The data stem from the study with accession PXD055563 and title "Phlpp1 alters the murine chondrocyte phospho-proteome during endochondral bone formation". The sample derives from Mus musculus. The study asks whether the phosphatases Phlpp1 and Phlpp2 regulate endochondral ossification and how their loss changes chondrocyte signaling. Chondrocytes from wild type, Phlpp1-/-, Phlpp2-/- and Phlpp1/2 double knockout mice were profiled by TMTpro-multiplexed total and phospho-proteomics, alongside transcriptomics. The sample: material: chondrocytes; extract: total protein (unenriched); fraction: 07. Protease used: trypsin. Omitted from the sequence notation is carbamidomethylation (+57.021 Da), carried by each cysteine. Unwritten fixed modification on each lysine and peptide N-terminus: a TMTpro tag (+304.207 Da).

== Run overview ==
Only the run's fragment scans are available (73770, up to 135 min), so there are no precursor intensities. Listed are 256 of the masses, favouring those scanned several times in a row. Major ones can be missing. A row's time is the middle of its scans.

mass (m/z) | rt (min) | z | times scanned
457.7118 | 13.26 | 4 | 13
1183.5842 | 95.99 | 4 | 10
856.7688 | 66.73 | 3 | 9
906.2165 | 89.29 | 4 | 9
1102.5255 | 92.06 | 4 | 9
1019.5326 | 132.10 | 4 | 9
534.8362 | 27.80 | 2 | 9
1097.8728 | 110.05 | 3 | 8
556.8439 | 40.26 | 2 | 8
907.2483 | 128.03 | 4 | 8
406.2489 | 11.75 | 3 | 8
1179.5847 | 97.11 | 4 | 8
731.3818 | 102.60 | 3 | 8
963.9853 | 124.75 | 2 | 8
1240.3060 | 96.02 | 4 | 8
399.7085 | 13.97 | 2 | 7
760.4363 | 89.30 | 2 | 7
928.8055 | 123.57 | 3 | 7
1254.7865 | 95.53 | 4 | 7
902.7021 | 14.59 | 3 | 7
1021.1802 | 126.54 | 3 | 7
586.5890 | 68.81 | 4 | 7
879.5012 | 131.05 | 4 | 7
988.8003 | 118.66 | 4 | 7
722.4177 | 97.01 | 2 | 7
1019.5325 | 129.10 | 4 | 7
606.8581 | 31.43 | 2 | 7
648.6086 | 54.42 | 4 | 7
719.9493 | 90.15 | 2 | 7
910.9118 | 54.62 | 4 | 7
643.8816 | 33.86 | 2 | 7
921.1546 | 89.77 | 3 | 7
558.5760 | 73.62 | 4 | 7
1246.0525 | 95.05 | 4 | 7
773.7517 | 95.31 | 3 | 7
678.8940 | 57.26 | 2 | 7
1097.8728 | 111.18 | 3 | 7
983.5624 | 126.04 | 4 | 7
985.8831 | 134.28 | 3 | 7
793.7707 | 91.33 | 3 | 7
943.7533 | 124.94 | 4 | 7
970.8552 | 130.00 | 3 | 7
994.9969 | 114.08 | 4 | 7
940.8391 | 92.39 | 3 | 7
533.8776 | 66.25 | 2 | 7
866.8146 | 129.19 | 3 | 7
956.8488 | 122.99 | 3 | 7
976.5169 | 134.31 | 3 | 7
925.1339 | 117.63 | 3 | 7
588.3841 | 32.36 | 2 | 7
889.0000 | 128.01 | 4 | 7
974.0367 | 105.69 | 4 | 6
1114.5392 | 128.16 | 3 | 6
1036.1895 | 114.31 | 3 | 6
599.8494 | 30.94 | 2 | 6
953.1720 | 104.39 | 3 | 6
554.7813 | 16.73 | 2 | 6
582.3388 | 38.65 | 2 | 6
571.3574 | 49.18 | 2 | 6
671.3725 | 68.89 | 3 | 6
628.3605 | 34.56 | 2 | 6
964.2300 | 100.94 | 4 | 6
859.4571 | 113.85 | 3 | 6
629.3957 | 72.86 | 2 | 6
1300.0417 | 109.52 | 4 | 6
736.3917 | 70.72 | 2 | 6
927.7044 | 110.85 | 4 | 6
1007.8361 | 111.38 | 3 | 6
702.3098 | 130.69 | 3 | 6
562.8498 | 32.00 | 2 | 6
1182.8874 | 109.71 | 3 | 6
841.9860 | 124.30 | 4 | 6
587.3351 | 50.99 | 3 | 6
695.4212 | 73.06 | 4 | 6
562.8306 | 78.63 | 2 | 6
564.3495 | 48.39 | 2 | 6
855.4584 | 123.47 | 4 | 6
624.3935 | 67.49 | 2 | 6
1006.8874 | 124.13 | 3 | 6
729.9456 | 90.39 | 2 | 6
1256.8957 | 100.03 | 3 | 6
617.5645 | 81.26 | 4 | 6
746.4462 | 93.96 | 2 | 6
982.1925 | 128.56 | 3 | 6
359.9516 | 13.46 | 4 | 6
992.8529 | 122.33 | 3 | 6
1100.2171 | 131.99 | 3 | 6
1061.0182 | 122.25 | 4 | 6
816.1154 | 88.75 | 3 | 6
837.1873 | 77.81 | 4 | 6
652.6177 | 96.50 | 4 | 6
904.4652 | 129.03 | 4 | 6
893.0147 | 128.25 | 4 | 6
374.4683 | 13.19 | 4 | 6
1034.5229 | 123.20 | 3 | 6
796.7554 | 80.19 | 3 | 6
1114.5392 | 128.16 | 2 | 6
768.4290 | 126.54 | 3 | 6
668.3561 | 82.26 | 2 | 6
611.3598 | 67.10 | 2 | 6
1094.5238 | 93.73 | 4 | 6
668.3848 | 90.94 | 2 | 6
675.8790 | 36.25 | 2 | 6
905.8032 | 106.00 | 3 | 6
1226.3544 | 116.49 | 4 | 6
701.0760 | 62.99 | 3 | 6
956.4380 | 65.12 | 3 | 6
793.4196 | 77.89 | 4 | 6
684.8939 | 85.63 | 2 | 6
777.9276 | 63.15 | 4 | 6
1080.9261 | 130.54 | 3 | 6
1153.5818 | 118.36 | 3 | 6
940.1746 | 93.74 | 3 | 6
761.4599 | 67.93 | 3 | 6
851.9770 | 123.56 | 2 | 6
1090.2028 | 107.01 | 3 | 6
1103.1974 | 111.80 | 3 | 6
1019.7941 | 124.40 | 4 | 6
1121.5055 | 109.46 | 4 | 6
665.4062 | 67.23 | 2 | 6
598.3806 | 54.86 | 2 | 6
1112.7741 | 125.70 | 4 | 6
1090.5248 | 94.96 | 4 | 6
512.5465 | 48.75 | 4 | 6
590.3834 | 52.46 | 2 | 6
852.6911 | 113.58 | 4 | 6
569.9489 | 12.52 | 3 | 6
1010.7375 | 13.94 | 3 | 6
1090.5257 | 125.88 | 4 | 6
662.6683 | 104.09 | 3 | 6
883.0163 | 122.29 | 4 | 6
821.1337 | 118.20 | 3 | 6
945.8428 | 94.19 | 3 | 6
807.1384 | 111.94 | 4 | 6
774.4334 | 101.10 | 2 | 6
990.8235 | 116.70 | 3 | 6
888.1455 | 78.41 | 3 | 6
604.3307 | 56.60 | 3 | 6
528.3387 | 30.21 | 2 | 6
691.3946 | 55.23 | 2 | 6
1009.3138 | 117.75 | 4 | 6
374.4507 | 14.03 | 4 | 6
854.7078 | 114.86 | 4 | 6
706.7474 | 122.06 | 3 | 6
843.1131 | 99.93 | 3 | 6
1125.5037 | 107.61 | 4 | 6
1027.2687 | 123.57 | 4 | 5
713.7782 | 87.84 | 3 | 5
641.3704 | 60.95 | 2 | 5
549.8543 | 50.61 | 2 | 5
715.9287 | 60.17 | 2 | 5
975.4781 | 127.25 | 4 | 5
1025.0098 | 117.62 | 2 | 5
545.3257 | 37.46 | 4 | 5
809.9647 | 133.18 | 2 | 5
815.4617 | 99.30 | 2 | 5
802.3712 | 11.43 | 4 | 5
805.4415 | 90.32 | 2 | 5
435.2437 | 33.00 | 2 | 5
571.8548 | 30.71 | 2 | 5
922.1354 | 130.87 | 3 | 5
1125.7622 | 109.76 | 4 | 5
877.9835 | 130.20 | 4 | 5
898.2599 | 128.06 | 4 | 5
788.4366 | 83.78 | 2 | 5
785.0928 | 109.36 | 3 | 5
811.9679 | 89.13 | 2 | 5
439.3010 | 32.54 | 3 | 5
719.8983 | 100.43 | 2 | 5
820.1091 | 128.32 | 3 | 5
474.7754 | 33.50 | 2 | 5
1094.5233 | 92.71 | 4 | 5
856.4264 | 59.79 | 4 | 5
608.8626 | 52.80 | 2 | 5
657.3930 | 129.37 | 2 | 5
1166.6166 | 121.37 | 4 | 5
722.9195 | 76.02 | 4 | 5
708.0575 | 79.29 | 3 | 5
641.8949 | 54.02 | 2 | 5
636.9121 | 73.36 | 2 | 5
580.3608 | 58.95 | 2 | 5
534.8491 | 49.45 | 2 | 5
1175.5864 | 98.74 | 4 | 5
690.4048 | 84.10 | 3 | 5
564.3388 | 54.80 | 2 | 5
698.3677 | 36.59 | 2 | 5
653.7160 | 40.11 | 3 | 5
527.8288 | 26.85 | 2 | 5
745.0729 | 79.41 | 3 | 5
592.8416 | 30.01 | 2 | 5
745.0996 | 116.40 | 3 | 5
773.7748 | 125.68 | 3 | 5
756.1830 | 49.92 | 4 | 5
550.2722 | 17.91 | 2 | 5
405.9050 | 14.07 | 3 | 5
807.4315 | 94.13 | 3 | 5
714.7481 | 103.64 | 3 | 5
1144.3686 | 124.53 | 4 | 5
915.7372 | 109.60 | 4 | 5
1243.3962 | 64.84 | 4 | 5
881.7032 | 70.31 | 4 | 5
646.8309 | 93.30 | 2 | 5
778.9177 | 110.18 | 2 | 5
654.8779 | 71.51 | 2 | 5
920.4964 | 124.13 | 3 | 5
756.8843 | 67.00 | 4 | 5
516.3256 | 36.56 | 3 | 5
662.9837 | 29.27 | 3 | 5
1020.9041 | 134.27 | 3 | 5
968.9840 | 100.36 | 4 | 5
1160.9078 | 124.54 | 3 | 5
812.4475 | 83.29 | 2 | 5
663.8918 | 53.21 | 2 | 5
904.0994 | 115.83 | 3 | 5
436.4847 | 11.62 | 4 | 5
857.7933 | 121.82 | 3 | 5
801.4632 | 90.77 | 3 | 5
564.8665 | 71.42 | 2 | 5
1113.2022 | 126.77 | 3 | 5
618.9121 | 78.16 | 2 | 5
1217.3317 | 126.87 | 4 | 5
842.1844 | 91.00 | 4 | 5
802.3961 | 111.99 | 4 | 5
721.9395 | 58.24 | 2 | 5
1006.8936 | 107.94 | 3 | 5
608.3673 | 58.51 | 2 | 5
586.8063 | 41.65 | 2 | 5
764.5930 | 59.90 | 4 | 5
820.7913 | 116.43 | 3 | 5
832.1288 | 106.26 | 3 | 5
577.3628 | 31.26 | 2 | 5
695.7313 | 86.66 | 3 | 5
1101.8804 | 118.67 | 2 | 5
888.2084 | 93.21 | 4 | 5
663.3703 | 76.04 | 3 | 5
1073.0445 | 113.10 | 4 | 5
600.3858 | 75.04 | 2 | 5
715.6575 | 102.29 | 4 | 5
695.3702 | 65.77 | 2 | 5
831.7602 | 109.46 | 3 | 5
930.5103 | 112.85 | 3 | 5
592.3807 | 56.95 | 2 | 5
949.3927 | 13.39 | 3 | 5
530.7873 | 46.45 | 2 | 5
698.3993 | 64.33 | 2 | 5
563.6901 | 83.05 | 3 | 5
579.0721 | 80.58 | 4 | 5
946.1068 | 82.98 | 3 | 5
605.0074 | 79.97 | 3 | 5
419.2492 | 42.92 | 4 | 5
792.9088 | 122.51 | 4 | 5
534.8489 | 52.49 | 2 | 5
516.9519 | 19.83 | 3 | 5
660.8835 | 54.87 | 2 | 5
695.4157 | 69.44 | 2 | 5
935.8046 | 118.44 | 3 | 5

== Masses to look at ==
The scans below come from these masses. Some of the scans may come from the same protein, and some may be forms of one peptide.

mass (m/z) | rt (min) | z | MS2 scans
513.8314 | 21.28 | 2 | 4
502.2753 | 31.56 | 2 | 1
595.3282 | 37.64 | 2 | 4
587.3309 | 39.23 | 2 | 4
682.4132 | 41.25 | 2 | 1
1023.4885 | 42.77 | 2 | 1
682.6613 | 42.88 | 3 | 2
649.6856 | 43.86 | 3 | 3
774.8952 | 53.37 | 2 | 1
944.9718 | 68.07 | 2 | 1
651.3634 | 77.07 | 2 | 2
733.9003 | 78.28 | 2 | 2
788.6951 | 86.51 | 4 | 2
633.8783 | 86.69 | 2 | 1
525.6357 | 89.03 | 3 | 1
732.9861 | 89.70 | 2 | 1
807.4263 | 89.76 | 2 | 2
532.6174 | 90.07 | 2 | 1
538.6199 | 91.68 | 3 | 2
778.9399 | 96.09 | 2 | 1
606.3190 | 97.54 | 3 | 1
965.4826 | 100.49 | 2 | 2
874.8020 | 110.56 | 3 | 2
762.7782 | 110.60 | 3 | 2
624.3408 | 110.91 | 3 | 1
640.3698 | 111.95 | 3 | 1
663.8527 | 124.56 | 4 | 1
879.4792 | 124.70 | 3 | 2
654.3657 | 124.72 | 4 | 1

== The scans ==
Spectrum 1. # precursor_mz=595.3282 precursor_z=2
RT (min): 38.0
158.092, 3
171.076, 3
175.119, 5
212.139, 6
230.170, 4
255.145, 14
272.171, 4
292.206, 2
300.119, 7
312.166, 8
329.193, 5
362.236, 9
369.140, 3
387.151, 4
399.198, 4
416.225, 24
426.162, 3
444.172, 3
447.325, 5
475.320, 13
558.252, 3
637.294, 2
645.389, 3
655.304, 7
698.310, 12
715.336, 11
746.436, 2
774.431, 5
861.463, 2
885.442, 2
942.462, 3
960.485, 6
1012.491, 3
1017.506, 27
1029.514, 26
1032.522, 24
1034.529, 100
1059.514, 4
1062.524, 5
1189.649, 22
Possible peptides:
* GLP[+15.9949]GESGPR, moderate, 75%
Source protein: Collagen alpha-2(XI) chain (Col11a2, Q64739), if the peptide is right
What each peak is: 158.092 -> y(1)-NH3 | 175.119 -> y(1) | 255.145 -> y(2)-NH3 | 272.171 -> y(2) | 300.119 -> internal P[+15.9949]GE | 312.166 -> y(3)-NH3 | 329.193 -> y(3) | 362.236 -> b(1) | 387.151 -> internal P[+15.9949]GES | 399.198 -> y(4)-NH3 | 416.225 -> y(4) | 444.172 -> internal P[+15.9949]GESG | 447.325 -> a(2) | 475.320 -> b(2) | 645.389 -> b(4) | 698.310 -> y(7)-NH3 | 715.336 -> y(7) | 746.436 -> a(5) | 774.431 -> b(5) | 861.463 -> b(6) | 1189.649 -> parent

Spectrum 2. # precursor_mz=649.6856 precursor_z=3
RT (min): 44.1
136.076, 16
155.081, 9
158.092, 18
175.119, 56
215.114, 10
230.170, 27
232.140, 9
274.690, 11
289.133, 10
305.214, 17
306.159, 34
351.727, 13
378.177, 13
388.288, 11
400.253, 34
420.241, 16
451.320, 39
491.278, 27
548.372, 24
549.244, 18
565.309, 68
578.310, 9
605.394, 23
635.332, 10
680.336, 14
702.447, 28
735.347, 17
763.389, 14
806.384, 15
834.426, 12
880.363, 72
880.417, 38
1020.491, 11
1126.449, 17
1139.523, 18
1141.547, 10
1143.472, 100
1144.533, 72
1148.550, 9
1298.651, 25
Possible peptides:
* GESGQAGEAGPPGPK, very high, 99%
Source protein: Collagen alpha-2(XI) chain (Col11a2, Q64739)
What each peak is: 274.690 -> y(2)^2 | 305.214 -> cleaved tag | 351.727 -> y(4)^2 | 400.253 -> y(5)^2 | 451.320 -> y(1) | 491.278 -> b(2) | 548.372 -> y(2) | 578.310 -> b(3) | 605.394 -> y(3) | 635.332 -> b(4) | 702.447 -> y(4) | 763.389 -> b(5) | 834.426 -> b(6) | 1020.491 -> b(8) | 1148.550 -> b(10)
Likely co-fragmented peptide: DAEDAVYGR/2 at m/z 650.33, with 175.119 -> y(1) | 232.140 -> y(2) | 565.309 -> y(5) | 680.336 -> y(6) | 735.347 -> b(4) | 806.384 -> b(5) | 880.417 -> y(8)

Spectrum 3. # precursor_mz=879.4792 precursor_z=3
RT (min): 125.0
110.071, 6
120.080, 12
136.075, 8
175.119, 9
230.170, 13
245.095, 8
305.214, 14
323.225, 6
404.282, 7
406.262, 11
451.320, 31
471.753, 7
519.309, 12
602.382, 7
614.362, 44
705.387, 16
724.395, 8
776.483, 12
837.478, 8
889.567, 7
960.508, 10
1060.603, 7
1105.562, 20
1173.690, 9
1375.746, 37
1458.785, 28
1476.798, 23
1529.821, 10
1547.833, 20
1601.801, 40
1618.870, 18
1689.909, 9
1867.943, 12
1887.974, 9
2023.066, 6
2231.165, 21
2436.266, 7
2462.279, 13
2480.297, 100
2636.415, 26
Possible peptides:
* TPVLEQLPVLDASFADLGAPTR with a sodium ion in place of a proton (+21.982 Da) (unlocalised), low, 40%
Source protein: Collagen alpha-2(XI) chain (Col11a2, Q64739), if the peptide is right
What each peak is: 120.080 -> F immonium | 175.119 -> y(1) | 305.214 -> cleaved tag | 406.262 -> b(1) | 602.382 -> b(3) | 614.362 -> y(6) | 1105.562 -> y(11) | 2023.066 -> b(16) | 2231.165 -> y(21) | 2636.415 -> parent

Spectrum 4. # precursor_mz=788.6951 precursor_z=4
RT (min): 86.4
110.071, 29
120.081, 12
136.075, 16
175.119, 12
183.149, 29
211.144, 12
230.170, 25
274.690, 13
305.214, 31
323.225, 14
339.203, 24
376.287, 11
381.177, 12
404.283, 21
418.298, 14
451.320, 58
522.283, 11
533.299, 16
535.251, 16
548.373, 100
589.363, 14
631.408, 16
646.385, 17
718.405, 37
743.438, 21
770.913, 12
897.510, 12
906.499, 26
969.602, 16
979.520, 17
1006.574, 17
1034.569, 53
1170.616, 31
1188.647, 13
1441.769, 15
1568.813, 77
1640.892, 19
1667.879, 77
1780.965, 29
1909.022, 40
Possible peptides:
* GVQGPPGHPGPPGEVIQPLPIQM[+15.9949]PK, very high, 98%
Source protein: Collagen alpha-2(XI) chain (Col11a2, Q64739)
What each peak is: 110.071 -> H immonium | 183.149 -> internal PL-CO | 211.144 -> internal PL | 274.690 -> y(2)^2 | 305.214 -> cleaved tag | 339.203 -> internal IQP | 381.177 -> internal PPGE | 451.320 -> y(1) | 535.251 -> internal PGPPGE | 548.373 -> y(2) | 589.363 -> b(3) | 631.408 -> y(3)-CH4SO | 646.385 -> b(4) | 743.438 -> b(5) | 897.510 -> b(7) | 969.602 -> y(6)-CH4SO | 1006.574 -> a(8) | 1034.569 -> b(8) | 1188.647 -> b(10) | 1568.813 -> b(14) | 1667.879 -> b(15) | 1780.965 -> b(16) | 1909.022 -> b(17)

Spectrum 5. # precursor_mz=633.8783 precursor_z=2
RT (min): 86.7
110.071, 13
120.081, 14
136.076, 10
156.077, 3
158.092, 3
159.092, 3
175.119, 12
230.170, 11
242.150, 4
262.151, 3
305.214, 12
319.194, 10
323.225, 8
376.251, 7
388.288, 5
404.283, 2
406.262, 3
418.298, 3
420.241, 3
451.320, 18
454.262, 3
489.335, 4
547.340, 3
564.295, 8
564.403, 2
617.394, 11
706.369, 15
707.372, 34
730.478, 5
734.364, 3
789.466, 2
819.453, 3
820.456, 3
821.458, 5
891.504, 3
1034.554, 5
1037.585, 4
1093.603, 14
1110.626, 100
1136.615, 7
Possible peptides:
* ALQLFQSR, very high, 99%
Source protein: Sphingosine kinase 1 (Sphk1, Q8CI15)
What each peak is: 120.081 -> F immonium | 158.092 -> y(1)-NH3 | 175.119 -> y(1) | 262.151 -> y(2) | 305.214 -> cleaved tag | 376.251 -> b(1) | 489.335 -> b(2) | 617.394 -> b(3) | 730.478 -> b(4) | 891.504 -> y(7)

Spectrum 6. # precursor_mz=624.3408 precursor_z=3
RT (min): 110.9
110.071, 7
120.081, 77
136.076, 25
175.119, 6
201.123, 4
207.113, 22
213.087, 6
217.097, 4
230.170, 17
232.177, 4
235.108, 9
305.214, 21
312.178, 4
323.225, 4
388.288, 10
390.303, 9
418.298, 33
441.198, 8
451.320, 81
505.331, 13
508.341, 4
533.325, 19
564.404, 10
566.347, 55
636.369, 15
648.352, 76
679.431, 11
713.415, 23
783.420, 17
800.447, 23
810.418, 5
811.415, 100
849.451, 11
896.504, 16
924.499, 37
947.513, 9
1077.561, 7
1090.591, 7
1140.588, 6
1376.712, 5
Possible peptides:
* LN[+0.9840]DYIFSFDK, very high, 99%
Source protein: Arginine--tRNA ligase, cytoplasmic (Rars1, Q9D0I9)
What each peak is: 120.081 -> F immonium | 136.076 -> Y immonium | 207.113 -> internal FS-CO | 217.097 -> internal FS-H2O | 235.108 -> internal FS | 305.214 -> cleaved tag | 390.303 -> a(1) | 418.298 -> b(1) | 451.320 -> y(1) | 505.331 -> a(2) | 533.325 -> b(2) | 566.347 -> y(2) | 648.352 -> b(3) | 713.415 -> y(3) | 783.420 -> y(4)-NH3 | 800.447 -> y(4) | 811.415 -> b(4) | 896.504 -> a(5) | 924.499 -> b(5) | 947.513 -> y(5) | 1140.588 -> b(7)-H2O

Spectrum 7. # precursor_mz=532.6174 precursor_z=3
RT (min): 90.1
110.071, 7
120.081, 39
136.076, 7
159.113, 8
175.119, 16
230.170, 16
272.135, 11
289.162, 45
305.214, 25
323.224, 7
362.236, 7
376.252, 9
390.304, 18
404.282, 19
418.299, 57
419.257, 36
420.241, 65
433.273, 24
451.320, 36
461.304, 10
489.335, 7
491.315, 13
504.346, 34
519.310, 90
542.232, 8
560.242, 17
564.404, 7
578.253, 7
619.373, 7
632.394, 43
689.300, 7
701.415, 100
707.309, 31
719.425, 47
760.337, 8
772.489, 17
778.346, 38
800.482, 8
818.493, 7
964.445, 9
Possible peptides:
* DVLSVAFS[-18.0106]SDNR, very low, 30%
* DVLSVAFSS[-18.0106]DNR, very low, 30%
* DVLSVAFSSD[-18.0106]NR, very low, 25%
Positional isomers that this scan does not fully resolve.
Source protein: Small ribosomal subunit protein RACK1 (Rack1, P68040)
What each peak is (top candidate): 120.081 -> F immonium | 175.119 -> y(1) | 272.135 -> y(2)-NH3 | 289.162 -> y(2) | 305.214 -> cleaved tag | 420.241 -> b(1) | 491.315 -> a(2) | 519.310 -> b(2) | 542.232 -> y(5)-H2O | 560.242 -> y(5) | 632.394 -> b(3) | 689.300 -> y(6)-H2O | 701.415 -> b(4)-H2O | 707.309 -> y(6) | 719.425 -> b(4) | 760.337 -> y(7)-H2O | 778.346 -> y(7) | 800.482 -> b(5)-H2O | 818.493 -> b(5) | 964.445 -> y(9)

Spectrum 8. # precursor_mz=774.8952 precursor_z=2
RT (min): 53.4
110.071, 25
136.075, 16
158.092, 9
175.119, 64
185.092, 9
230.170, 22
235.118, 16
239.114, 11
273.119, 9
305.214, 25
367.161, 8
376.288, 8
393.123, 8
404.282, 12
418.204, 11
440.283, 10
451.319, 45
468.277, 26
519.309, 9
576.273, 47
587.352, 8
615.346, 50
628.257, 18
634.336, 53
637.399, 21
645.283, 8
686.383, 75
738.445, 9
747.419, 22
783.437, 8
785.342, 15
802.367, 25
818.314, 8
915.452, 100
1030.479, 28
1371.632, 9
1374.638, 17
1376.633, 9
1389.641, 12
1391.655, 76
Possible peptides:
* VDDLPEGTQDR, very high, 99%
Source protein: Sister chromatid cohesion protein DCC1 (DSCC1, Q14AI0)
What each peak is: 158.092 -> y(1)-NH3 | 175.119 -> y(1) | 273.119 -> y(2)-NH3 | 305.214 -> cleaved tag | 376.288 -> a(1) | 404.282 -> b(1) | 418.204 -> y(3) | 519.309 -> b(2) | 576.273 -> y(5) | 628.257 -> internal PEGTQD | 634.336 -> b(3) | 747.419 -> b(4) | 785.342 -> y(7)-NH3 | 802.367 -> y(7) | 915.452 -> y(8) | 1030.479 -> y(9)

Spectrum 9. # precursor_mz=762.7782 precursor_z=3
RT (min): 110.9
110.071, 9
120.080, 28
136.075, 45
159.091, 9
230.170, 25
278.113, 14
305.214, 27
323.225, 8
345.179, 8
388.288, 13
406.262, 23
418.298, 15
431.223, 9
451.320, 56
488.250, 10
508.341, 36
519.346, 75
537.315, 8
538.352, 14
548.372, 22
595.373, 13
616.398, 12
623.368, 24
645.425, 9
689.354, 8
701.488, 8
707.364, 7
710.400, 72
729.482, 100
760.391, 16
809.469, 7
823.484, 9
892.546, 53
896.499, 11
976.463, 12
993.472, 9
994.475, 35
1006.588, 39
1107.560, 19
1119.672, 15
Possible peptides:
* TIPLYNLTGLSVSN[+0.9840]GK, very high, 99%
Source protein: Unconventional myosin-Id (Myo1d, Q5SYD0)
What each peak is: 136.075 -> Y immonium | 278.113 -> internal YN | 305.214 -> cleaved tag | 406.262 -> b(1) | 451.320 -> y(1) | 488.250 -> internal PLYN | 508.341 -> y(2) | 519.346 -> b(2) | 616.398 -> b(3) | 623.368 -> y(3) | 701.488 -> a(4) | 710.400 -> y(4) | 729.482 -> b(4) | 809.469 -> y(5) | 892.546 -> b(5) | 896.499 -> y(6) | 1006.588 -> b(6) | 1119.672 -> b(7)

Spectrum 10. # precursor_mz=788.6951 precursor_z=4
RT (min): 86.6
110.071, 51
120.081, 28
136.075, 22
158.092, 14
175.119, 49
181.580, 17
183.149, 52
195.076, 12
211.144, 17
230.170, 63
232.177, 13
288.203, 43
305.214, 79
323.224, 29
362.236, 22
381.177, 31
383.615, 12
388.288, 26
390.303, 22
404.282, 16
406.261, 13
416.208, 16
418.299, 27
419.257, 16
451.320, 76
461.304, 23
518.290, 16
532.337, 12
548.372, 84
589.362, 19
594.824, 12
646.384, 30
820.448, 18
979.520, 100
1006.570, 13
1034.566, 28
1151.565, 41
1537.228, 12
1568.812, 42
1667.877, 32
Same precursor as scan 4 and at about the same time. Recurring here: scan 4's b(3), b(4), b(8), b(14), b(15), y(1) and y(2).
Possible peptides:
* GVQGPPGHPGPPGEVIQPLPIQM[+15.9949]PK, high, 90%
Source protein: Collagen alpha-2(XI) chain (Col11a2, Q64739)
What each peak is: 110.071 -> H immonium | 305.214 -> cleaved tag | 362.236 -> b(1) | 381.177 -> internal PPGE | 451.320 -> y(1) | 461.304 -> b(2) | 548.372 -> y(2) | 589.362 -> b(3) | 594.824 -> b(10)^2 | 646.384 -> b(4) | 1006.570 -> a(8) | 1034.566 -> b(8) | 1568.812 -> b(14) | 1667.877 -> b(15)

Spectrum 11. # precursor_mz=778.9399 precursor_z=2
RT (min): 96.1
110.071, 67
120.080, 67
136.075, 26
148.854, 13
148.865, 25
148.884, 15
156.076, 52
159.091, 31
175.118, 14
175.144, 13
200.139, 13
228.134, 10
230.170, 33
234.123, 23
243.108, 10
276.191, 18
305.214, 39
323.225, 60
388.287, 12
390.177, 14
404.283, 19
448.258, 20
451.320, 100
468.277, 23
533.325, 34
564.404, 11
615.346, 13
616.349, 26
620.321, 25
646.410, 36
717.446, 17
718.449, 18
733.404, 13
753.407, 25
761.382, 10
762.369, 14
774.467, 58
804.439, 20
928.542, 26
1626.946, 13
Possible peptides:
* VEIAGPGFINVH, very high, 99%
Source protein: Arginine--tRNA ligase, cytoplasmic (Rars1, Q9D0I9)
What each peak is: 110.071 -> H immonium | 120.080 -> F immonium | 156.076 -> y(1) | 305.214 -> cleaved tag | 404.283 -> b(1) | 533.325 -> b(2) | 646.410 -> b(3) | 717.446 -> b(4) | 774.467 -> b(5) | 928.542 -> b(7)

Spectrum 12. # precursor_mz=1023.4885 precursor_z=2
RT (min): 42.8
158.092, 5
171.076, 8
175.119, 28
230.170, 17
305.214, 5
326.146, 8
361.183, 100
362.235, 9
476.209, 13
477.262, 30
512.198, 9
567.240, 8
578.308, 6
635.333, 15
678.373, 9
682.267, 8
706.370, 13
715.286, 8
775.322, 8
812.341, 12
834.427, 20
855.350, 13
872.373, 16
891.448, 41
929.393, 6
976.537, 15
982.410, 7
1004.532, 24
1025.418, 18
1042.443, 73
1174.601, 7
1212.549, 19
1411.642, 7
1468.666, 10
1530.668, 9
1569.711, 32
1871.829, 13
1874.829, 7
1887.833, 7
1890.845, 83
Possible peptides:
* GDTGAQGLP[+15.9949]GPP[+15.9949]GEDGER, moderate, 75%
Source protein: Collagen alpha-2(XI) chain (Col11a2, Q64739), if the peptide is right
What each peak is: 158.092 -> y(1)-NH3 | 171.076 -> internal P[+15.9949]G | 175.119 -> y(1) | 305.214 -> cleaved tag | 361.183 -> y(3) | 362.235 -> b(1) | 476.209 -> y(4) | 477.262 -> b(2) | 512.198 -> internal PP[+15.9949]GED | 567.240 -> internal P[+15.9949]GPP[+15.9949]GE | 578.308 -> b(3) | 635.333 -> b(4) | 678.373 -> a(5) | 706.370 -> b(5) | 775.322 -> y(7) | 834.427 -> b(6) | 855.350 -> y(8)-NH3 | 872.373 -> y(8) | 891.448 -> b(7) | 929.393 -> y(9) | 976.537 -> a(8) | 1004.532 -> b(8) | 1025.418 -> y(10)-NH3 | 1042.443 -> y(10) | 1174.601 -> b(10) | 1212.549 -> y(12) | 1411.642 -> y(14) | 1468.666 -> y(15) | 1569.711 -> y(16)

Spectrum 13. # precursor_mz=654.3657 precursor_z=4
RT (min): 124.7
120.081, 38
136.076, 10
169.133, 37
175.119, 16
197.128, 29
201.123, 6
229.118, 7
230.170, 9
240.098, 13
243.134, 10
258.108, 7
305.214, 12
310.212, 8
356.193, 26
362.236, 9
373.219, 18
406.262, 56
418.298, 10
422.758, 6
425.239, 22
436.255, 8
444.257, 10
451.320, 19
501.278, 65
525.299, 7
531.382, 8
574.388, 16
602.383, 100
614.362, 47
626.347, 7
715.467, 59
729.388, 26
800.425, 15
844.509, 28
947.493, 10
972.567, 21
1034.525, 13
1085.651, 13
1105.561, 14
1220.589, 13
Possible peptides:
* TPVLEQLPVLDASFADLGAPTR, very high, 99%
Source protein: Collagen alpha-2(XI) chain (Col11a2, Q64739)
What each peak is: 120.081 -> F immonium | 169.133 -> internal PV-CO | 175.119 -> y(1) | 197.128 -> internal PV | 201.123 -> internal LD-CO | 229.118 -> internal LD | 240.098 -> internal EQ-H2O | 243.134 -> internal LE | 258.108 -> internal EQ | 305.214 -> cleaved tag | 310.212 -> internal PVL | 356.193 -> y(3)-NH3 | 373.219 -> y(3) | 406.262 -> b(1) | 425.239 -> internal PVLD | 444.257 -> y(4) | 501.278 -> y(5) | 574.388 -> a(3) | 602.383 -> b(3) | 614.362 -> y(6) | 715.467 -> b(4) | 729.388 -> y(7) | 800.425 -> y(8) | 844.509 -> b(5) | 947.493 -> y(9) | 972.567 -> b(6) | 1034.525 -> y(10) | 1085.651 -> b(7) | 1105.561 -> y(11) | 1220.589 -> y(12)

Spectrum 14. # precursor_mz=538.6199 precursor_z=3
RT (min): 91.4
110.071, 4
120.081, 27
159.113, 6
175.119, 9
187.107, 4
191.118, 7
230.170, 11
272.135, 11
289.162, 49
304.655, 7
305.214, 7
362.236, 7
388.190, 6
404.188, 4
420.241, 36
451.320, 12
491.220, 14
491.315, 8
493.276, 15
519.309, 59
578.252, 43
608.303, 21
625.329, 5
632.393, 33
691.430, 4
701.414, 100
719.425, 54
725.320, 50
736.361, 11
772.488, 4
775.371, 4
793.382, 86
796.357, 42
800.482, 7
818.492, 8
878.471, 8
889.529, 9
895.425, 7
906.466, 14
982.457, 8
Possible peptides:
* DVLSVAFSSDNR, very high, 99%
Source protein: Small ribosomal subunit protein RACK1 (Rack1, P68040)
What each peak is: 120.081 -> F immonium | 159.113 -> internal SV-CO | 175.119 -> y(1) | 187.107 -> internal SV | 272.135 -> y(2)-NH3 | 289.162 -> y(2) | 305.214 -> cleaved tag | 404.188 -> y(3) | 420.241 -> b(1) | 491.220 -> y(4) | 491.315 -> a(2) | 519.309 -> b(2) | 578.252 -> y(5) | 632.393 -> b(3) | 691.430 -> a(4) | 701.414 -> b(4)-H2O | 719.425 -> b(4) | 725.320 -> y(6) | 796.357 -> y(7) | 800.482 -> b(5)-H2O | 818.492 -> b(5) | 889.529 -> b(6) | 895.425 -> y(8) | 982.457 -> y(9)

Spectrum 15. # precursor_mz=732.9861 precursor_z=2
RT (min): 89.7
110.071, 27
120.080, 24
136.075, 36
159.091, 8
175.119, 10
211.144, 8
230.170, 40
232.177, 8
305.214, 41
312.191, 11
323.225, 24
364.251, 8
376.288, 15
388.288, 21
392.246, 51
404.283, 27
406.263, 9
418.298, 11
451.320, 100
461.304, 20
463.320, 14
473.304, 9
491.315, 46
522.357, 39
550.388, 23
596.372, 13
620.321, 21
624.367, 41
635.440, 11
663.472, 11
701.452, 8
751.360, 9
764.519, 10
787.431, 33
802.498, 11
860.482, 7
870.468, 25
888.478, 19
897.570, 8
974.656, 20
Possible peptides:
* SVPLTIVK, very high, 99%
Source protein: Arginine--tRNA ligase, cytoplasmic (Rars1, Q9D0I9)
What each peak is: 305.214 -> cleaved tag | 312.191 -> internal PLT | 364.251 -> a(1) | 392.246 -> b(1) | 451.320 -> y(1) | 463.320 -> a(2) | 473.304 -> b(2)-H2O | 491.315 -> b(2) | 550.388 -> y(2) | 663.472 -> y(3) | 701.452 -> b(4) | 764.519 -> y(4) | 802.498 -> b(5) | 897.570 -> b(6)-H2O | 974.656 -> y(6)

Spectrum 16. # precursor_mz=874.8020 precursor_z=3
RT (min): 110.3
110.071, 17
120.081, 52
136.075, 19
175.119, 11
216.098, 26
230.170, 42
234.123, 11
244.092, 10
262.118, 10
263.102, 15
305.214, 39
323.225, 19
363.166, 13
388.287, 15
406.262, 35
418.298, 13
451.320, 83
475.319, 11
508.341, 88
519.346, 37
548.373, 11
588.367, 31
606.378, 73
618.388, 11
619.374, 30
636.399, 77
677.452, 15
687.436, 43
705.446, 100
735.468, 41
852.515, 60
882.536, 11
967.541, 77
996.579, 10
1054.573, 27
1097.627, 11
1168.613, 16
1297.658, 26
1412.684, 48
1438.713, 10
Possible peptides:
* TLSVFDSNEDITNFVQGK, very high, 99%
Source protein: TBC1 domain family member 8B (Tbc1d8b, A3KGB4)
What each peak is: 120.081 -> F immonium | 216.098 -> internal TN | 234.123 -> internal NF-CO | 244.092 -> internal NE | 262.118 -> internal NF | 263.102 -> internal FD | 305.214 -> cleaved tag | 363.166 -> internal TNF | 406.262 -> b(1) | 451.320 -> y(1) | 508.341 -> y(2) | 519.346 -> b(2) | 588.367 -> b(3)-H2O | 606.378 -> b(3) | 618.388 -> y(3)-H2O | 619.374 -> y(3)-NH3 | 636.399 -> y(3) | 677.452 -> a(4) | 687.436 -> b(4)-H2O | 705.446 -> b(4) | 735.468 -> y(4) | 852.515 -> b(5) | 882.536 -> y(5) | 967.541 -> b(6) | 996.579 -> y(6) | 1054.573 -> b(7) | 1097.627 -> y(7) | 1168.613 -> b(8) | 1297.658 -> b(9) | 1412.684 -> b(10)

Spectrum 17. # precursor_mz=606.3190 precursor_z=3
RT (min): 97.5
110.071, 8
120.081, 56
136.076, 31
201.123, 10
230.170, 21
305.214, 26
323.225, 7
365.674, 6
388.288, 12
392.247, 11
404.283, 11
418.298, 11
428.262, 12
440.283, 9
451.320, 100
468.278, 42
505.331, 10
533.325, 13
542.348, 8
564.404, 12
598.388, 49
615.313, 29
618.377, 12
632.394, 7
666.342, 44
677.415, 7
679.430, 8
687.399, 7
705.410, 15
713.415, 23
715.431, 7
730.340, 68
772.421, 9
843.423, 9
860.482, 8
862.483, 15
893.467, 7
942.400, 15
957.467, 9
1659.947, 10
Possible peptides:
* YM[+15.9949]DINFDFK, high, 95%
Source protein: Unconventional myosin-Id (Myo1d, Q5SYD0) (or a close relative)
What each peak is: 120.081 -> F immonium | 136.076 -> Y immonium | 305.214 -> cleaved tag | 440.283 -> a(1) | 451.320 -> y(1) | 468.278 -> b(1) | 598.388 -> y(2) | 615.313 -> b(2) | 666.342 -> b(3)-CH4SO | 713.415 -> y(3) | 730.340 -> b(3) | 843.423 -> b(4) | 860.482 -> y(4) | 893.467 -> b(5)-CH4SO | 957.467 -> b(5)

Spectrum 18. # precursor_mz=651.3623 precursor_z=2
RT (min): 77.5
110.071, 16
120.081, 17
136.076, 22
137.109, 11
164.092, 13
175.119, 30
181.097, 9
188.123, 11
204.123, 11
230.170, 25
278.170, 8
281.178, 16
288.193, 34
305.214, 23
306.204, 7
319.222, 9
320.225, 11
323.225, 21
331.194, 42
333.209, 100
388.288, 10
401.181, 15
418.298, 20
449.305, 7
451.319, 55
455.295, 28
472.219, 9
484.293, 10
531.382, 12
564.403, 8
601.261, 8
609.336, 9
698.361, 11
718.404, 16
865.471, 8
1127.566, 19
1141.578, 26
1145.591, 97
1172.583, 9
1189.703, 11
Possible peptides:
* LGENFYVR, high, 90%
Source protein: tRNA N(3)-cytidine methyltransferase METTL6 (Mettl6, Q8BVH9)
What each peak is: 120.081 -> F immonium | 136.076 -> Y immonium | 175.119 -> y(1) | 305.214 -> cleaved tag | 418.298 -> b(1) | 698.361 -> y(5) | 718.404 -> b(4) | 865.471 -> b(5)

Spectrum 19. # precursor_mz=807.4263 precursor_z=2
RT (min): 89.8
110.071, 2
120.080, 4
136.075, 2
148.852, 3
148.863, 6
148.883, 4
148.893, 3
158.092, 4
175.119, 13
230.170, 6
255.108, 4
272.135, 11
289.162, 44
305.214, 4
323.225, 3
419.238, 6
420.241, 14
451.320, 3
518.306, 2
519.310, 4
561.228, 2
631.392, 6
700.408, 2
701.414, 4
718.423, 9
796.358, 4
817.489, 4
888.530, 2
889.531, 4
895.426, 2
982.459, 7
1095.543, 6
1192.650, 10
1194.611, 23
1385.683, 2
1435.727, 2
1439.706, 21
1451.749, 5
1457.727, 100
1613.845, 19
Same neutral mass as scan 14, in a different charge state, but 2 min earlier. The peaks in common include scan 14's b(1), b(2), b(6), y(1), y(2), y(7), y(8) and y(9).
Possible peptides:
* DVLSVAFSSDNR, very high, 99%
Source protein: Small ribosomal subunit protein RACK1 (Rack1, P68040)
What each peak is: 120.080 -> F immonium | 158.092 -> y(1)-NH3 | 175.119 -> y(1) | 272.135 -> y(2)-NH3 | 289.162 -> y(2) | 305.214 -> cleaved tag | 420.241 -> b(1) | 519.310 -> b(2) | 561.228 -> y(5)-NH3 | 701.414 -> b(4)-H2O | 796.358 -> y(7) | 889.531 -> b(6) | 895.426 -> y(8) | 982.459 -> y(9) | 1095.543 -> y(10) | 1192.650 -> b(9)-H2O | 1194.611 -> y(11) | 1613.845 -> parent

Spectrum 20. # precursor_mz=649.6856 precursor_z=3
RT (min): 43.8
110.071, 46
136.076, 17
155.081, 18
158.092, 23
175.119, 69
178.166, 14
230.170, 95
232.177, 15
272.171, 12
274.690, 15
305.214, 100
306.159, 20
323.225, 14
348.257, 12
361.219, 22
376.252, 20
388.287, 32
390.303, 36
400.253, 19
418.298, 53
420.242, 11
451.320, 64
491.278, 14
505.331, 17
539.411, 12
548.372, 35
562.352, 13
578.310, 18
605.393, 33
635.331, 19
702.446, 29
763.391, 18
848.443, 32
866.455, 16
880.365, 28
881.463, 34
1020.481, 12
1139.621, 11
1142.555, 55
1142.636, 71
Same precursor as scan 2 and at about the same time. Shared peaks include that scan's b(4), b(5), y(1), y(2), y(2)^2, y(3), y(4) and y(5)^2.
Possible peptides:
* GESGQAGEAGPPGPK, very high, 99%
Source protein: Collagen alpha-2(XI) chain (Col11a2, Q64739)
What each peak is: 274.690 -> y(2)^2 | 305.214 -> cleaved tag | 400.253 -> y(5)^2 | 451.320 -> y(1) | 491.278 -> b(2) | 548.372 -> y(2) | 578.310 -> b(3) | 605.393 -> y(3) | 635.331 -> b(4) | 702.446 -> y(4) | 763.391 -> b(5)

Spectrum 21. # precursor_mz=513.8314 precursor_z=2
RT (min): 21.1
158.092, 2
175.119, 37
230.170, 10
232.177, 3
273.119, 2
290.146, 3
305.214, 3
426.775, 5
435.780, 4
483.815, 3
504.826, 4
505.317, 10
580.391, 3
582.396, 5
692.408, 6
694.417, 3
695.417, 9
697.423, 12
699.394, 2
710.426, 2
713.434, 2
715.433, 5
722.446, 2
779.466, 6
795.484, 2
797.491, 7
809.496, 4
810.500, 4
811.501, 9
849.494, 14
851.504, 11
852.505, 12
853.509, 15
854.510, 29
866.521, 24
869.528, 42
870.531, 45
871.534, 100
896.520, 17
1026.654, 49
Possible peptides: no confident match

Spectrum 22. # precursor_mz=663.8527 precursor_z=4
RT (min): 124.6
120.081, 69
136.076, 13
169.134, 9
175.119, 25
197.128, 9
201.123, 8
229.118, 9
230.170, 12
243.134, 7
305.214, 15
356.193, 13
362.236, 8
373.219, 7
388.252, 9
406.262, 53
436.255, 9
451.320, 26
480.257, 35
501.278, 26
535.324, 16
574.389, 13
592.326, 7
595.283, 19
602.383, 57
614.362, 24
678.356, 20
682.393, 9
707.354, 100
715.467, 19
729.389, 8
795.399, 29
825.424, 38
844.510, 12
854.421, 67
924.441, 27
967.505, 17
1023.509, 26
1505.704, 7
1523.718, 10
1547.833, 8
Possible peptides:
* TPVLEQLPVLDASFADLGAPTR, carrying a calcium ion in place of two protons (+37.947 Da) at an undetermined site, low, 40%
Source protein: Collagen alpha-2(XI) chain (Col11a2, Q64739), if the peptide is right
What each peak is: 120.081 -> F immonium | 175.119 -> y(1) | 305.214 -> cleaved tag | 356.193 -> y(3)-NH3 | 373.219 -> y(3) | 406.262 -> b(1) | 501.278 -> y(5) | 574.389 -> a(3) | 602.383 -> b(3) | 614.362 -> y(6) | 715.467 -> b(4) | 729.389 -> y(7) | 844.510 -> b(5) | 1547.833 -> b(11)

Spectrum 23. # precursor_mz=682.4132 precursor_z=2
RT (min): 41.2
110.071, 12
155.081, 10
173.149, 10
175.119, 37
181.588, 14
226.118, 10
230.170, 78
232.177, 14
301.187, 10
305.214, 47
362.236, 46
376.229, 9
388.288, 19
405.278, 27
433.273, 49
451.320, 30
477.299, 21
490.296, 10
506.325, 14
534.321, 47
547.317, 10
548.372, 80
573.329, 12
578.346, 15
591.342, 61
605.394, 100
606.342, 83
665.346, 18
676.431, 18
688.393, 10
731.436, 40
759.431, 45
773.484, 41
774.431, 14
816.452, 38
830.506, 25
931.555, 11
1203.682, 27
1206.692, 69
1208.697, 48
Possible peptides:
* GATGPAGPK, very high, 99%
Source protein: Collagen alpha-2(XI) chain (Col11a2, Q64739)
What each peak is: 155.081 -> internal GP | 226.118 -> internal GPA | 305.214 -> cleaved tag | 362.236 -> b(1) | 405.278 -> a(2) | 433.273 -> b(2) | 451.320 -> y(1) | 506.325 -> a(3) | 534.321 -> b(3) | 548.372 -> y(2) | 573.329 -> b(4)-H2O | 591.342 -> b(4) | 605.394 -> y(3) | 676.431 -> y(4) | 688.393 -> b(5) | 731.436 -> a(6) | 759.431 -> b(6) | 773.484 -> y(5) | 816.452 -> b(7) | 830.506 -> y(6) | 931.555 -> y(7)

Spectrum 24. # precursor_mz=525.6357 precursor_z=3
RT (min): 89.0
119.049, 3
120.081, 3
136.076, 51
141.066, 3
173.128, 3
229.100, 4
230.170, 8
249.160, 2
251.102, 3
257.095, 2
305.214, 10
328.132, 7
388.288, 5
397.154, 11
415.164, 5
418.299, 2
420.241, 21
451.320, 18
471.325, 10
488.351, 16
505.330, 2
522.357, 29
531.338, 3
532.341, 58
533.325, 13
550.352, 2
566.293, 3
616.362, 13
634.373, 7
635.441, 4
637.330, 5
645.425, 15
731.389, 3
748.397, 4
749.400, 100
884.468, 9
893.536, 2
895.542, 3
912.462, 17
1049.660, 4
Possible peptides: no peptide assigned

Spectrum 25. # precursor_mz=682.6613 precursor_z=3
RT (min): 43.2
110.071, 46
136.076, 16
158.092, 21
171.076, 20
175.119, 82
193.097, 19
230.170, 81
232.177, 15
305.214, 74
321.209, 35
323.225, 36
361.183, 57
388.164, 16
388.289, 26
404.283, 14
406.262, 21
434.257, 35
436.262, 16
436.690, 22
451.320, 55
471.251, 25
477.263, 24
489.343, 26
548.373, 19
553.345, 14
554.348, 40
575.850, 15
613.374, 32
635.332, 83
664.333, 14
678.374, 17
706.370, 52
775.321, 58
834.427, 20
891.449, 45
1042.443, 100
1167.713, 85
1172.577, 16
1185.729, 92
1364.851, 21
Possible peptides:
* GDTGAQGLP[+15.9949]GPP[+15.9949]GEDGER, moderate, 70%
Source protein: Collagen alpha-2(XI) chain (Col11a2, Q64739), if the peptide is right
What each peak is: 158.092 -> y(1)-NH3 | 175.119 -> y(1) | 305.214 -> cleaved tag | 361.183 -> y(3) | 388.164 -> y(7)^2 | 436.690 -> y(8)^2 | 477.263 -> b(2) | 635.332 -> b(4) | 678.374 -> a(5) | 706.370 -> b(5) | 775.321 -> y(7) | 834.427 -> b(6) | 891.449 -> b(7) | 1042.443 -> y(10)

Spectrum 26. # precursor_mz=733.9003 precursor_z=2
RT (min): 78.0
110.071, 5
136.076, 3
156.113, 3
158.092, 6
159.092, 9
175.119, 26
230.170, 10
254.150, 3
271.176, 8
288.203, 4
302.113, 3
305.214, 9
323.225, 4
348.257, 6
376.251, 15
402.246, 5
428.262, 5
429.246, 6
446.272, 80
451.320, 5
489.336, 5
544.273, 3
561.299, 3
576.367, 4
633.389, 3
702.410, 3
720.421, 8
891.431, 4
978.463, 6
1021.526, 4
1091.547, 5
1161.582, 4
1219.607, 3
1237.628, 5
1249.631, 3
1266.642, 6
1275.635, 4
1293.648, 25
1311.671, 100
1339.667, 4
Possible peptides:
* ALSGSWDGTLR, very high, 99%
Source protein: Small ribosomal subunit protein RACK1 (Rack1, P68040)
What each peak is: 158.092 -> y(1)-NH3 | 159.092 -> W immonium | 175.119 -> y(1) | 271.176 -> y(2)-NH3 | 288.203 -> y(2) | 302.113 -> internal WD | 305.214 -> cleaved tag | 348.257 -> a(1) | 376.251 -> b(1) | 428.262 -> y(4)-H2O | 429.246 -> y(4)-NH3 | 446.272 -> y(4) | 489.336 -> b(2) | 544.273 -> y(5)-NH3 | 561.299 -> y(5) | 576.367 -> b(3) | 633.389 -> b(4) | 702.410 -> b(5)-H2O | 720.421 -> b(5) | 891.431 -> y(8) | 978.463 -> y(9) | 1021.526 -> b(7) | 1091.547 -> y(10) | 1161.582 -> b(9)-H2O

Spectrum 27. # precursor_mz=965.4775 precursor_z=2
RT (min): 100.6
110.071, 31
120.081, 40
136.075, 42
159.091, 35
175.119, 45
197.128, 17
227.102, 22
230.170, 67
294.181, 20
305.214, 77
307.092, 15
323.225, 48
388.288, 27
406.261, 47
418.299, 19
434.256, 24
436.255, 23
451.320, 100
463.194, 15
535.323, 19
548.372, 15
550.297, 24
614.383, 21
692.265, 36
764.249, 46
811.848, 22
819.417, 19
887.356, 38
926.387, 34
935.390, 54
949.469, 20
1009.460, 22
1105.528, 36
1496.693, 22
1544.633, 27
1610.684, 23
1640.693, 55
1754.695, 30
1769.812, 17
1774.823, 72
Possible peptides:
* EQSWNILFSECGR, high, 90%
Source protein: TBC1 domain family member 8B (Tbc1d8b, A3KGB4)
What each peak is: 120.081 -> F immonium | 159.091 -> W immonium | 175.119 -> y(1) | 305.214 -> cleaved tag | 406.261 -> a(1) | 434.256 -> b(1) | 949.469 -> b(5) | 1496.693 -> y(12)

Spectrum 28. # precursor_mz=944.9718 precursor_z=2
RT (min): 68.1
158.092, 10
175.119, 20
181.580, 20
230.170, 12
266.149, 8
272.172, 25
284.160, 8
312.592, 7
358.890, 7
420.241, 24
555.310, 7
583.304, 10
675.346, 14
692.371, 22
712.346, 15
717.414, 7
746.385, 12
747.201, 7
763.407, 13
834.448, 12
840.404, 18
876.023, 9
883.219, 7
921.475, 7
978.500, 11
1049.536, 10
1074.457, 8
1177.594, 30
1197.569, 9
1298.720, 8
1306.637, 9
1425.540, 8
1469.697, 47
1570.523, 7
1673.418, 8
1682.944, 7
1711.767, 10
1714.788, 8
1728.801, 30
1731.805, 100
Possible peptides:
* DYEQAGSAAPSVFSR, very high, 99%
Source protein: Musculoskeletal embryonic nuclear protein 1 (Mustn1, Q99JI1)
What each peak is: 158.092 -> y(1)-NH3 | 175.119 -> y(1) | 266.149 -> internal PSV-H2O | 284.160 -> internal PSV | 420.241 -> b(1) | 555.310 -> a(2) | 583.304 -> b(2) | 675.346 -> y(6)-NH3 | 692.371 -> y(6) | 712.346 -> b(3) | 746.385 -> y(7)-NH3 | 763.407 -> y(7) | 834.448 -> y(8) | 840.404 -> b(4) | 921.475 -> y(9) | 978.500 -> y(10) | 1049.536 -> y(11) | 1177.594 -> y(12) | 1197.569 -> b(9) | 1306.637 -> y(13) | 1469.697 -> y(14)

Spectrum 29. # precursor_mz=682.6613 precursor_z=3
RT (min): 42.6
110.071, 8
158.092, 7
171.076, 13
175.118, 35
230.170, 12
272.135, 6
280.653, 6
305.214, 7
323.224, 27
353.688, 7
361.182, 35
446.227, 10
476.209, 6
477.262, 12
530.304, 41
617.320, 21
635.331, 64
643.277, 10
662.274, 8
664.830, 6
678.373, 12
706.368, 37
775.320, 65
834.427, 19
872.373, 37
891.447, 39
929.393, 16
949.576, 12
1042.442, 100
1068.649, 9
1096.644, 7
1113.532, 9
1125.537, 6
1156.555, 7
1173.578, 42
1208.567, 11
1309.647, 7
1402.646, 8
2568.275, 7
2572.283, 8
Possible peptides:
* GDTGAQGLP[+15.9949]GPP[+15.9949]GEDGER, moderate, 75%
Source protein: Collagen alpha-2(XI) chain (Col11a2, Q64739), if the peptide is right
What each peak is: 158.092 -> y(1)-NH3 | 171.076 -> internal P[+15.9949]G | 175.118 -> y(1) | 305.214 -> cleaved tag | 361.182 -> y(3) | 476.209 -> y(4) | 477.262 -> b(2) | 617.320 -> b(4)-H2O | 635.331 -> b(4) | 662.274 -> y(6) | 678.373 -> a(5) | 706.368 -> b(5) | 775.320 -> y(7) | 834.427 -> b(6) | 872.373 -> y(8) | 891.447 -> b(7) | 929.393 -> y(9) | 1042.442 -> y(10)

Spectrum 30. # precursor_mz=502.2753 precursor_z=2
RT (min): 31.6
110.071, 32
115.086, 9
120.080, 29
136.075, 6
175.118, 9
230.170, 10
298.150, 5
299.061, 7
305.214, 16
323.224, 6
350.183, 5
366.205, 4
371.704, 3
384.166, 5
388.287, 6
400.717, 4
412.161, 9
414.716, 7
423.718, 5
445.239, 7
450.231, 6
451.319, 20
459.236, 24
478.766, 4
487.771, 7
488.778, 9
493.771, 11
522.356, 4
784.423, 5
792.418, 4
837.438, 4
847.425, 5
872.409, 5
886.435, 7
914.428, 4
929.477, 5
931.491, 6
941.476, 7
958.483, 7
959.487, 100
Possible peptides: no peptide assigned

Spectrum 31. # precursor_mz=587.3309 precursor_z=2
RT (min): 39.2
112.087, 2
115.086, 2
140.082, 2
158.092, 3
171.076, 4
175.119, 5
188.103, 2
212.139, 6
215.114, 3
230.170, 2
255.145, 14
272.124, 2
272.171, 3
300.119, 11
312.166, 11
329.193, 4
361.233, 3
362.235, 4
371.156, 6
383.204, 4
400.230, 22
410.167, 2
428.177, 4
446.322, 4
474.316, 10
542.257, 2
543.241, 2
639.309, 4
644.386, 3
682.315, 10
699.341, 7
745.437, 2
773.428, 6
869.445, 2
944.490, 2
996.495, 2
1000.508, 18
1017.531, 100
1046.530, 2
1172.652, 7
Possible peptides:
* GLPGESGPR, very high, 99%
Source protein: Collagen alpha-2(XI) chain (Col11a2, Q64739)
What each peak is: 112.087 -> R-NH3 immonium | 158.092 -> y(1)-NH3 | 175.119 -> y(1) | 255.145 -> y(2)-NH3 | 272.171 -> y(2) | 312.166 -> y(3)-NH3 | 329.193 -> y(3) | 362.235 -> b(1) | 682.315 -> y(7)-NH3 | 699.341 -> y(7)

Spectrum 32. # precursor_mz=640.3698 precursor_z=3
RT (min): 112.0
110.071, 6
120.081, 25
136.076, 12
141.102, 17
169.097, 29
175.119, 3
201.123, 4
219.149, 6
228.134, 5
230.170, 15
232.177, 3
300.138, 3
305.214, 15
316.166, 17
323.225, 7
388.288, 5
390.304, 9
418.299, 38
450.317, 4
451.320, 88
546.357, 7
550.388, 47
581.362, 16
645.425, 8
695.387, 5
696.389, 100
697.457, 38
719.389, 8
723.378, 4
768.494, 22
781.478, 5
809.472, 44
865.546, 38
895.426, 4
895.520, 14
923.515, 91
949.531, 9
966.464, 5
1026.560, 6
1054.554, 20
Possible peptides:
* LYDLNMPAFVK, very high, 99%
Source protein: SH2/SH3 adapter protein Nck1 (Nck1, Q99M51)
What each peak is: 120.081 -> F immonium | 136.076 -> Y immonium | 141.102 -> internal PA-CO | 169.097 -> internal PA | 228.134 -> internal LN | 300.138 -> internal MPA | 305.214 -> cleaved tag | 316.166 -> internal PAF | 390.304 -> a(1) | 418.299 -> b(1) | 451.320 -> y(1) | 550.388 -> y(2) | 581.362 -> b(2) | 696.389 -> b(3) | 697.457 -> y(3) | 768.494 -> y(4) | 781.478 -> a(4) | 809.472 -> b(4) | 865.546 -> y(5) | 895.520 -> a(5) | 923.515 -> b(5) | 1026.560 -> a(6) | 1054.554 -> b(6)

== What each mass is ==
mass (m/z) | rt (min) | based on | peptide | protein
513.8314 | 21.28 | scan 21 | no label | -
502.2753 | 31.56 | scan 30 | no label | -
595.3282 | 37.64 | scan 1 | GLP[+15.9949]GESGPR (uncertain) | Col11a2, if the peptide is right
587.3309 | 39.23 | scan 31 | GLPGESGPR | Col11a2
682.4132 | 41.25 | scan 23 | GATGPAGPK | Col11a2
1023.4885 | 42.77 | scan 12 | GDTGAQGLP[+15.9949]GPP[+15.9949]GEDGER (uncertain) | Col11a2, if the peptide is right
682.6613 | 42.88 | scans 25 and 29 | GDTGAQGLP[+15.9949]GPP[+15.9949]GEDGER (uncertain) | Col11a2, if the peptide is right
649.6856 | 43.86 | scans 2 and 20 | GESGQAGEAGPPGPK | Col11a2
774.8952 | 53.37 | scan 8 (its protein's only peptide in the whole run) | VDDLPEGTQDR | DSCC1 (rests on one peptide)
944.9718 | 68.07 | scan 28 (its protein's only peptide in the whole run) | DYEQAGSAAPSVFSR | Mustn1 (rests on one peptide)
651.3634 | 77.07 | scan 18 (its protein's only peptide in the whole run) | LGENFYVR | Mettl6 (rests on one peptide)
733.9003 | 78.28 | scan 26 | ALSGSWDGTLR | Rack1
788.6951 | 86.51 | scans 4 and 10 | GVQGPPGHPGPPGEVIQPLPIQM[+15.9949]PK | Col11a2
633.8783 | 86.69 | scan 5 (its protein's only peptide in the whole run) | ALQLFQSR | Sphk1 (rests on one peptide)
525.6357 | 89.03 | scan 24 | no label | -
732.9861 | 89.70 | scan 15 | SVPLTIVK | Rars1
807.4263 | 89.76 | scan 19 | DVLSVAFSSDNR | Rack1
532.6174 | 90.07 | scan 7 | DVLSVAFS[-18.0106]SDNR (site uncertain) | Rack1
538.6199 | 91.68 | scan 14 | DVLSVAFSSDNR | Rack1
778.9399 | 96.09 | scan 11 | VEIAGPGFINVH | Rars1
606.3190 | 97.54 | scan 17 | YM[+15.9949]DINFDFK | Myo1d (or a close relative)
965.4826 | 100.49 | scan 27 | EQSWNILFSECGR | Tbc1d8b
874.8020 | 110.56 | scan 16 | TLSVFDSNEDITNFVQGK | Tbc1d8b
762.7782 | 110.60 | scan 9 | TIPLYNLTGLSVSN[+0.9840]GK | Myo1d
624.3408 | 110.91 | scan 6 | LN[+0.9840]DYIFSFDK | Rars1
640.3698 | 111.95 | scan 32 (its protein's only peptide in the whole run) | LYDLNMPAFVK | Nck1 (rests on one peptide)
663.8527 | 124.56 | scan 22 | TPVLEQLPVLDASFADLGAPTR and a calcium ion in place of two protons (+37.947 Da), position not fixed by the fragments (only a guess) | Col11a2, if the peptide is right
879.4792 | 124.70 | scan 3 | TPVLEQLPVLDASFADLGAPTR + a sodium ion in place of a proton (+21.982 Da) (site open) (only a guess) | Col11a2, if the peptide is right
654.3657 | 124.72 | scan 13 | TPVLEQLPVLDASFADLGAPTR | Col11a2

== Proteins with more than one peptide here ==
- Scans 2, 4, 10, 13, 20, 23 and 31: 5 peptides of Collagen alpha-2(XI) chain (Col11a2, Q64739). These scans cover residues 601-609, 1240-1254, 1474-1482, 1486-1510 and 1702-1723 of its 1736 residues. Scans 1, 3, 12, 22, 25 and 29 may belong here too.
- Scans 6, 11 and 15: 3 peptides of Arginine--tRNA ligase, cytoplasmic (Rars1, Q9D0I9). These scans cover residues 154-165, 370-377 and 513-522 of its 660 residues.
- Scans 7, 14, 19 and 26: 2 peptides of Small ribosomal subunit protein RACK1 (Rack1, P68040). These scans cover residues 78-88 and 107-118 of its 317 residues.
- Scans 9 and 17: 2 peptides of Unconventional myosin-Id (Myo1d, Q5SYD0). These scans cover residues 165-173 and 898-913 of its 1006 residues. 1 of the peptides could also come from a close relative.
- Scans 16 and 27: 2 peptides of TBC1 domain family member 8B (Tbc1d8b, A3KGB4). These scans cover residues 101-118 and 457-469 of its 1114 residues.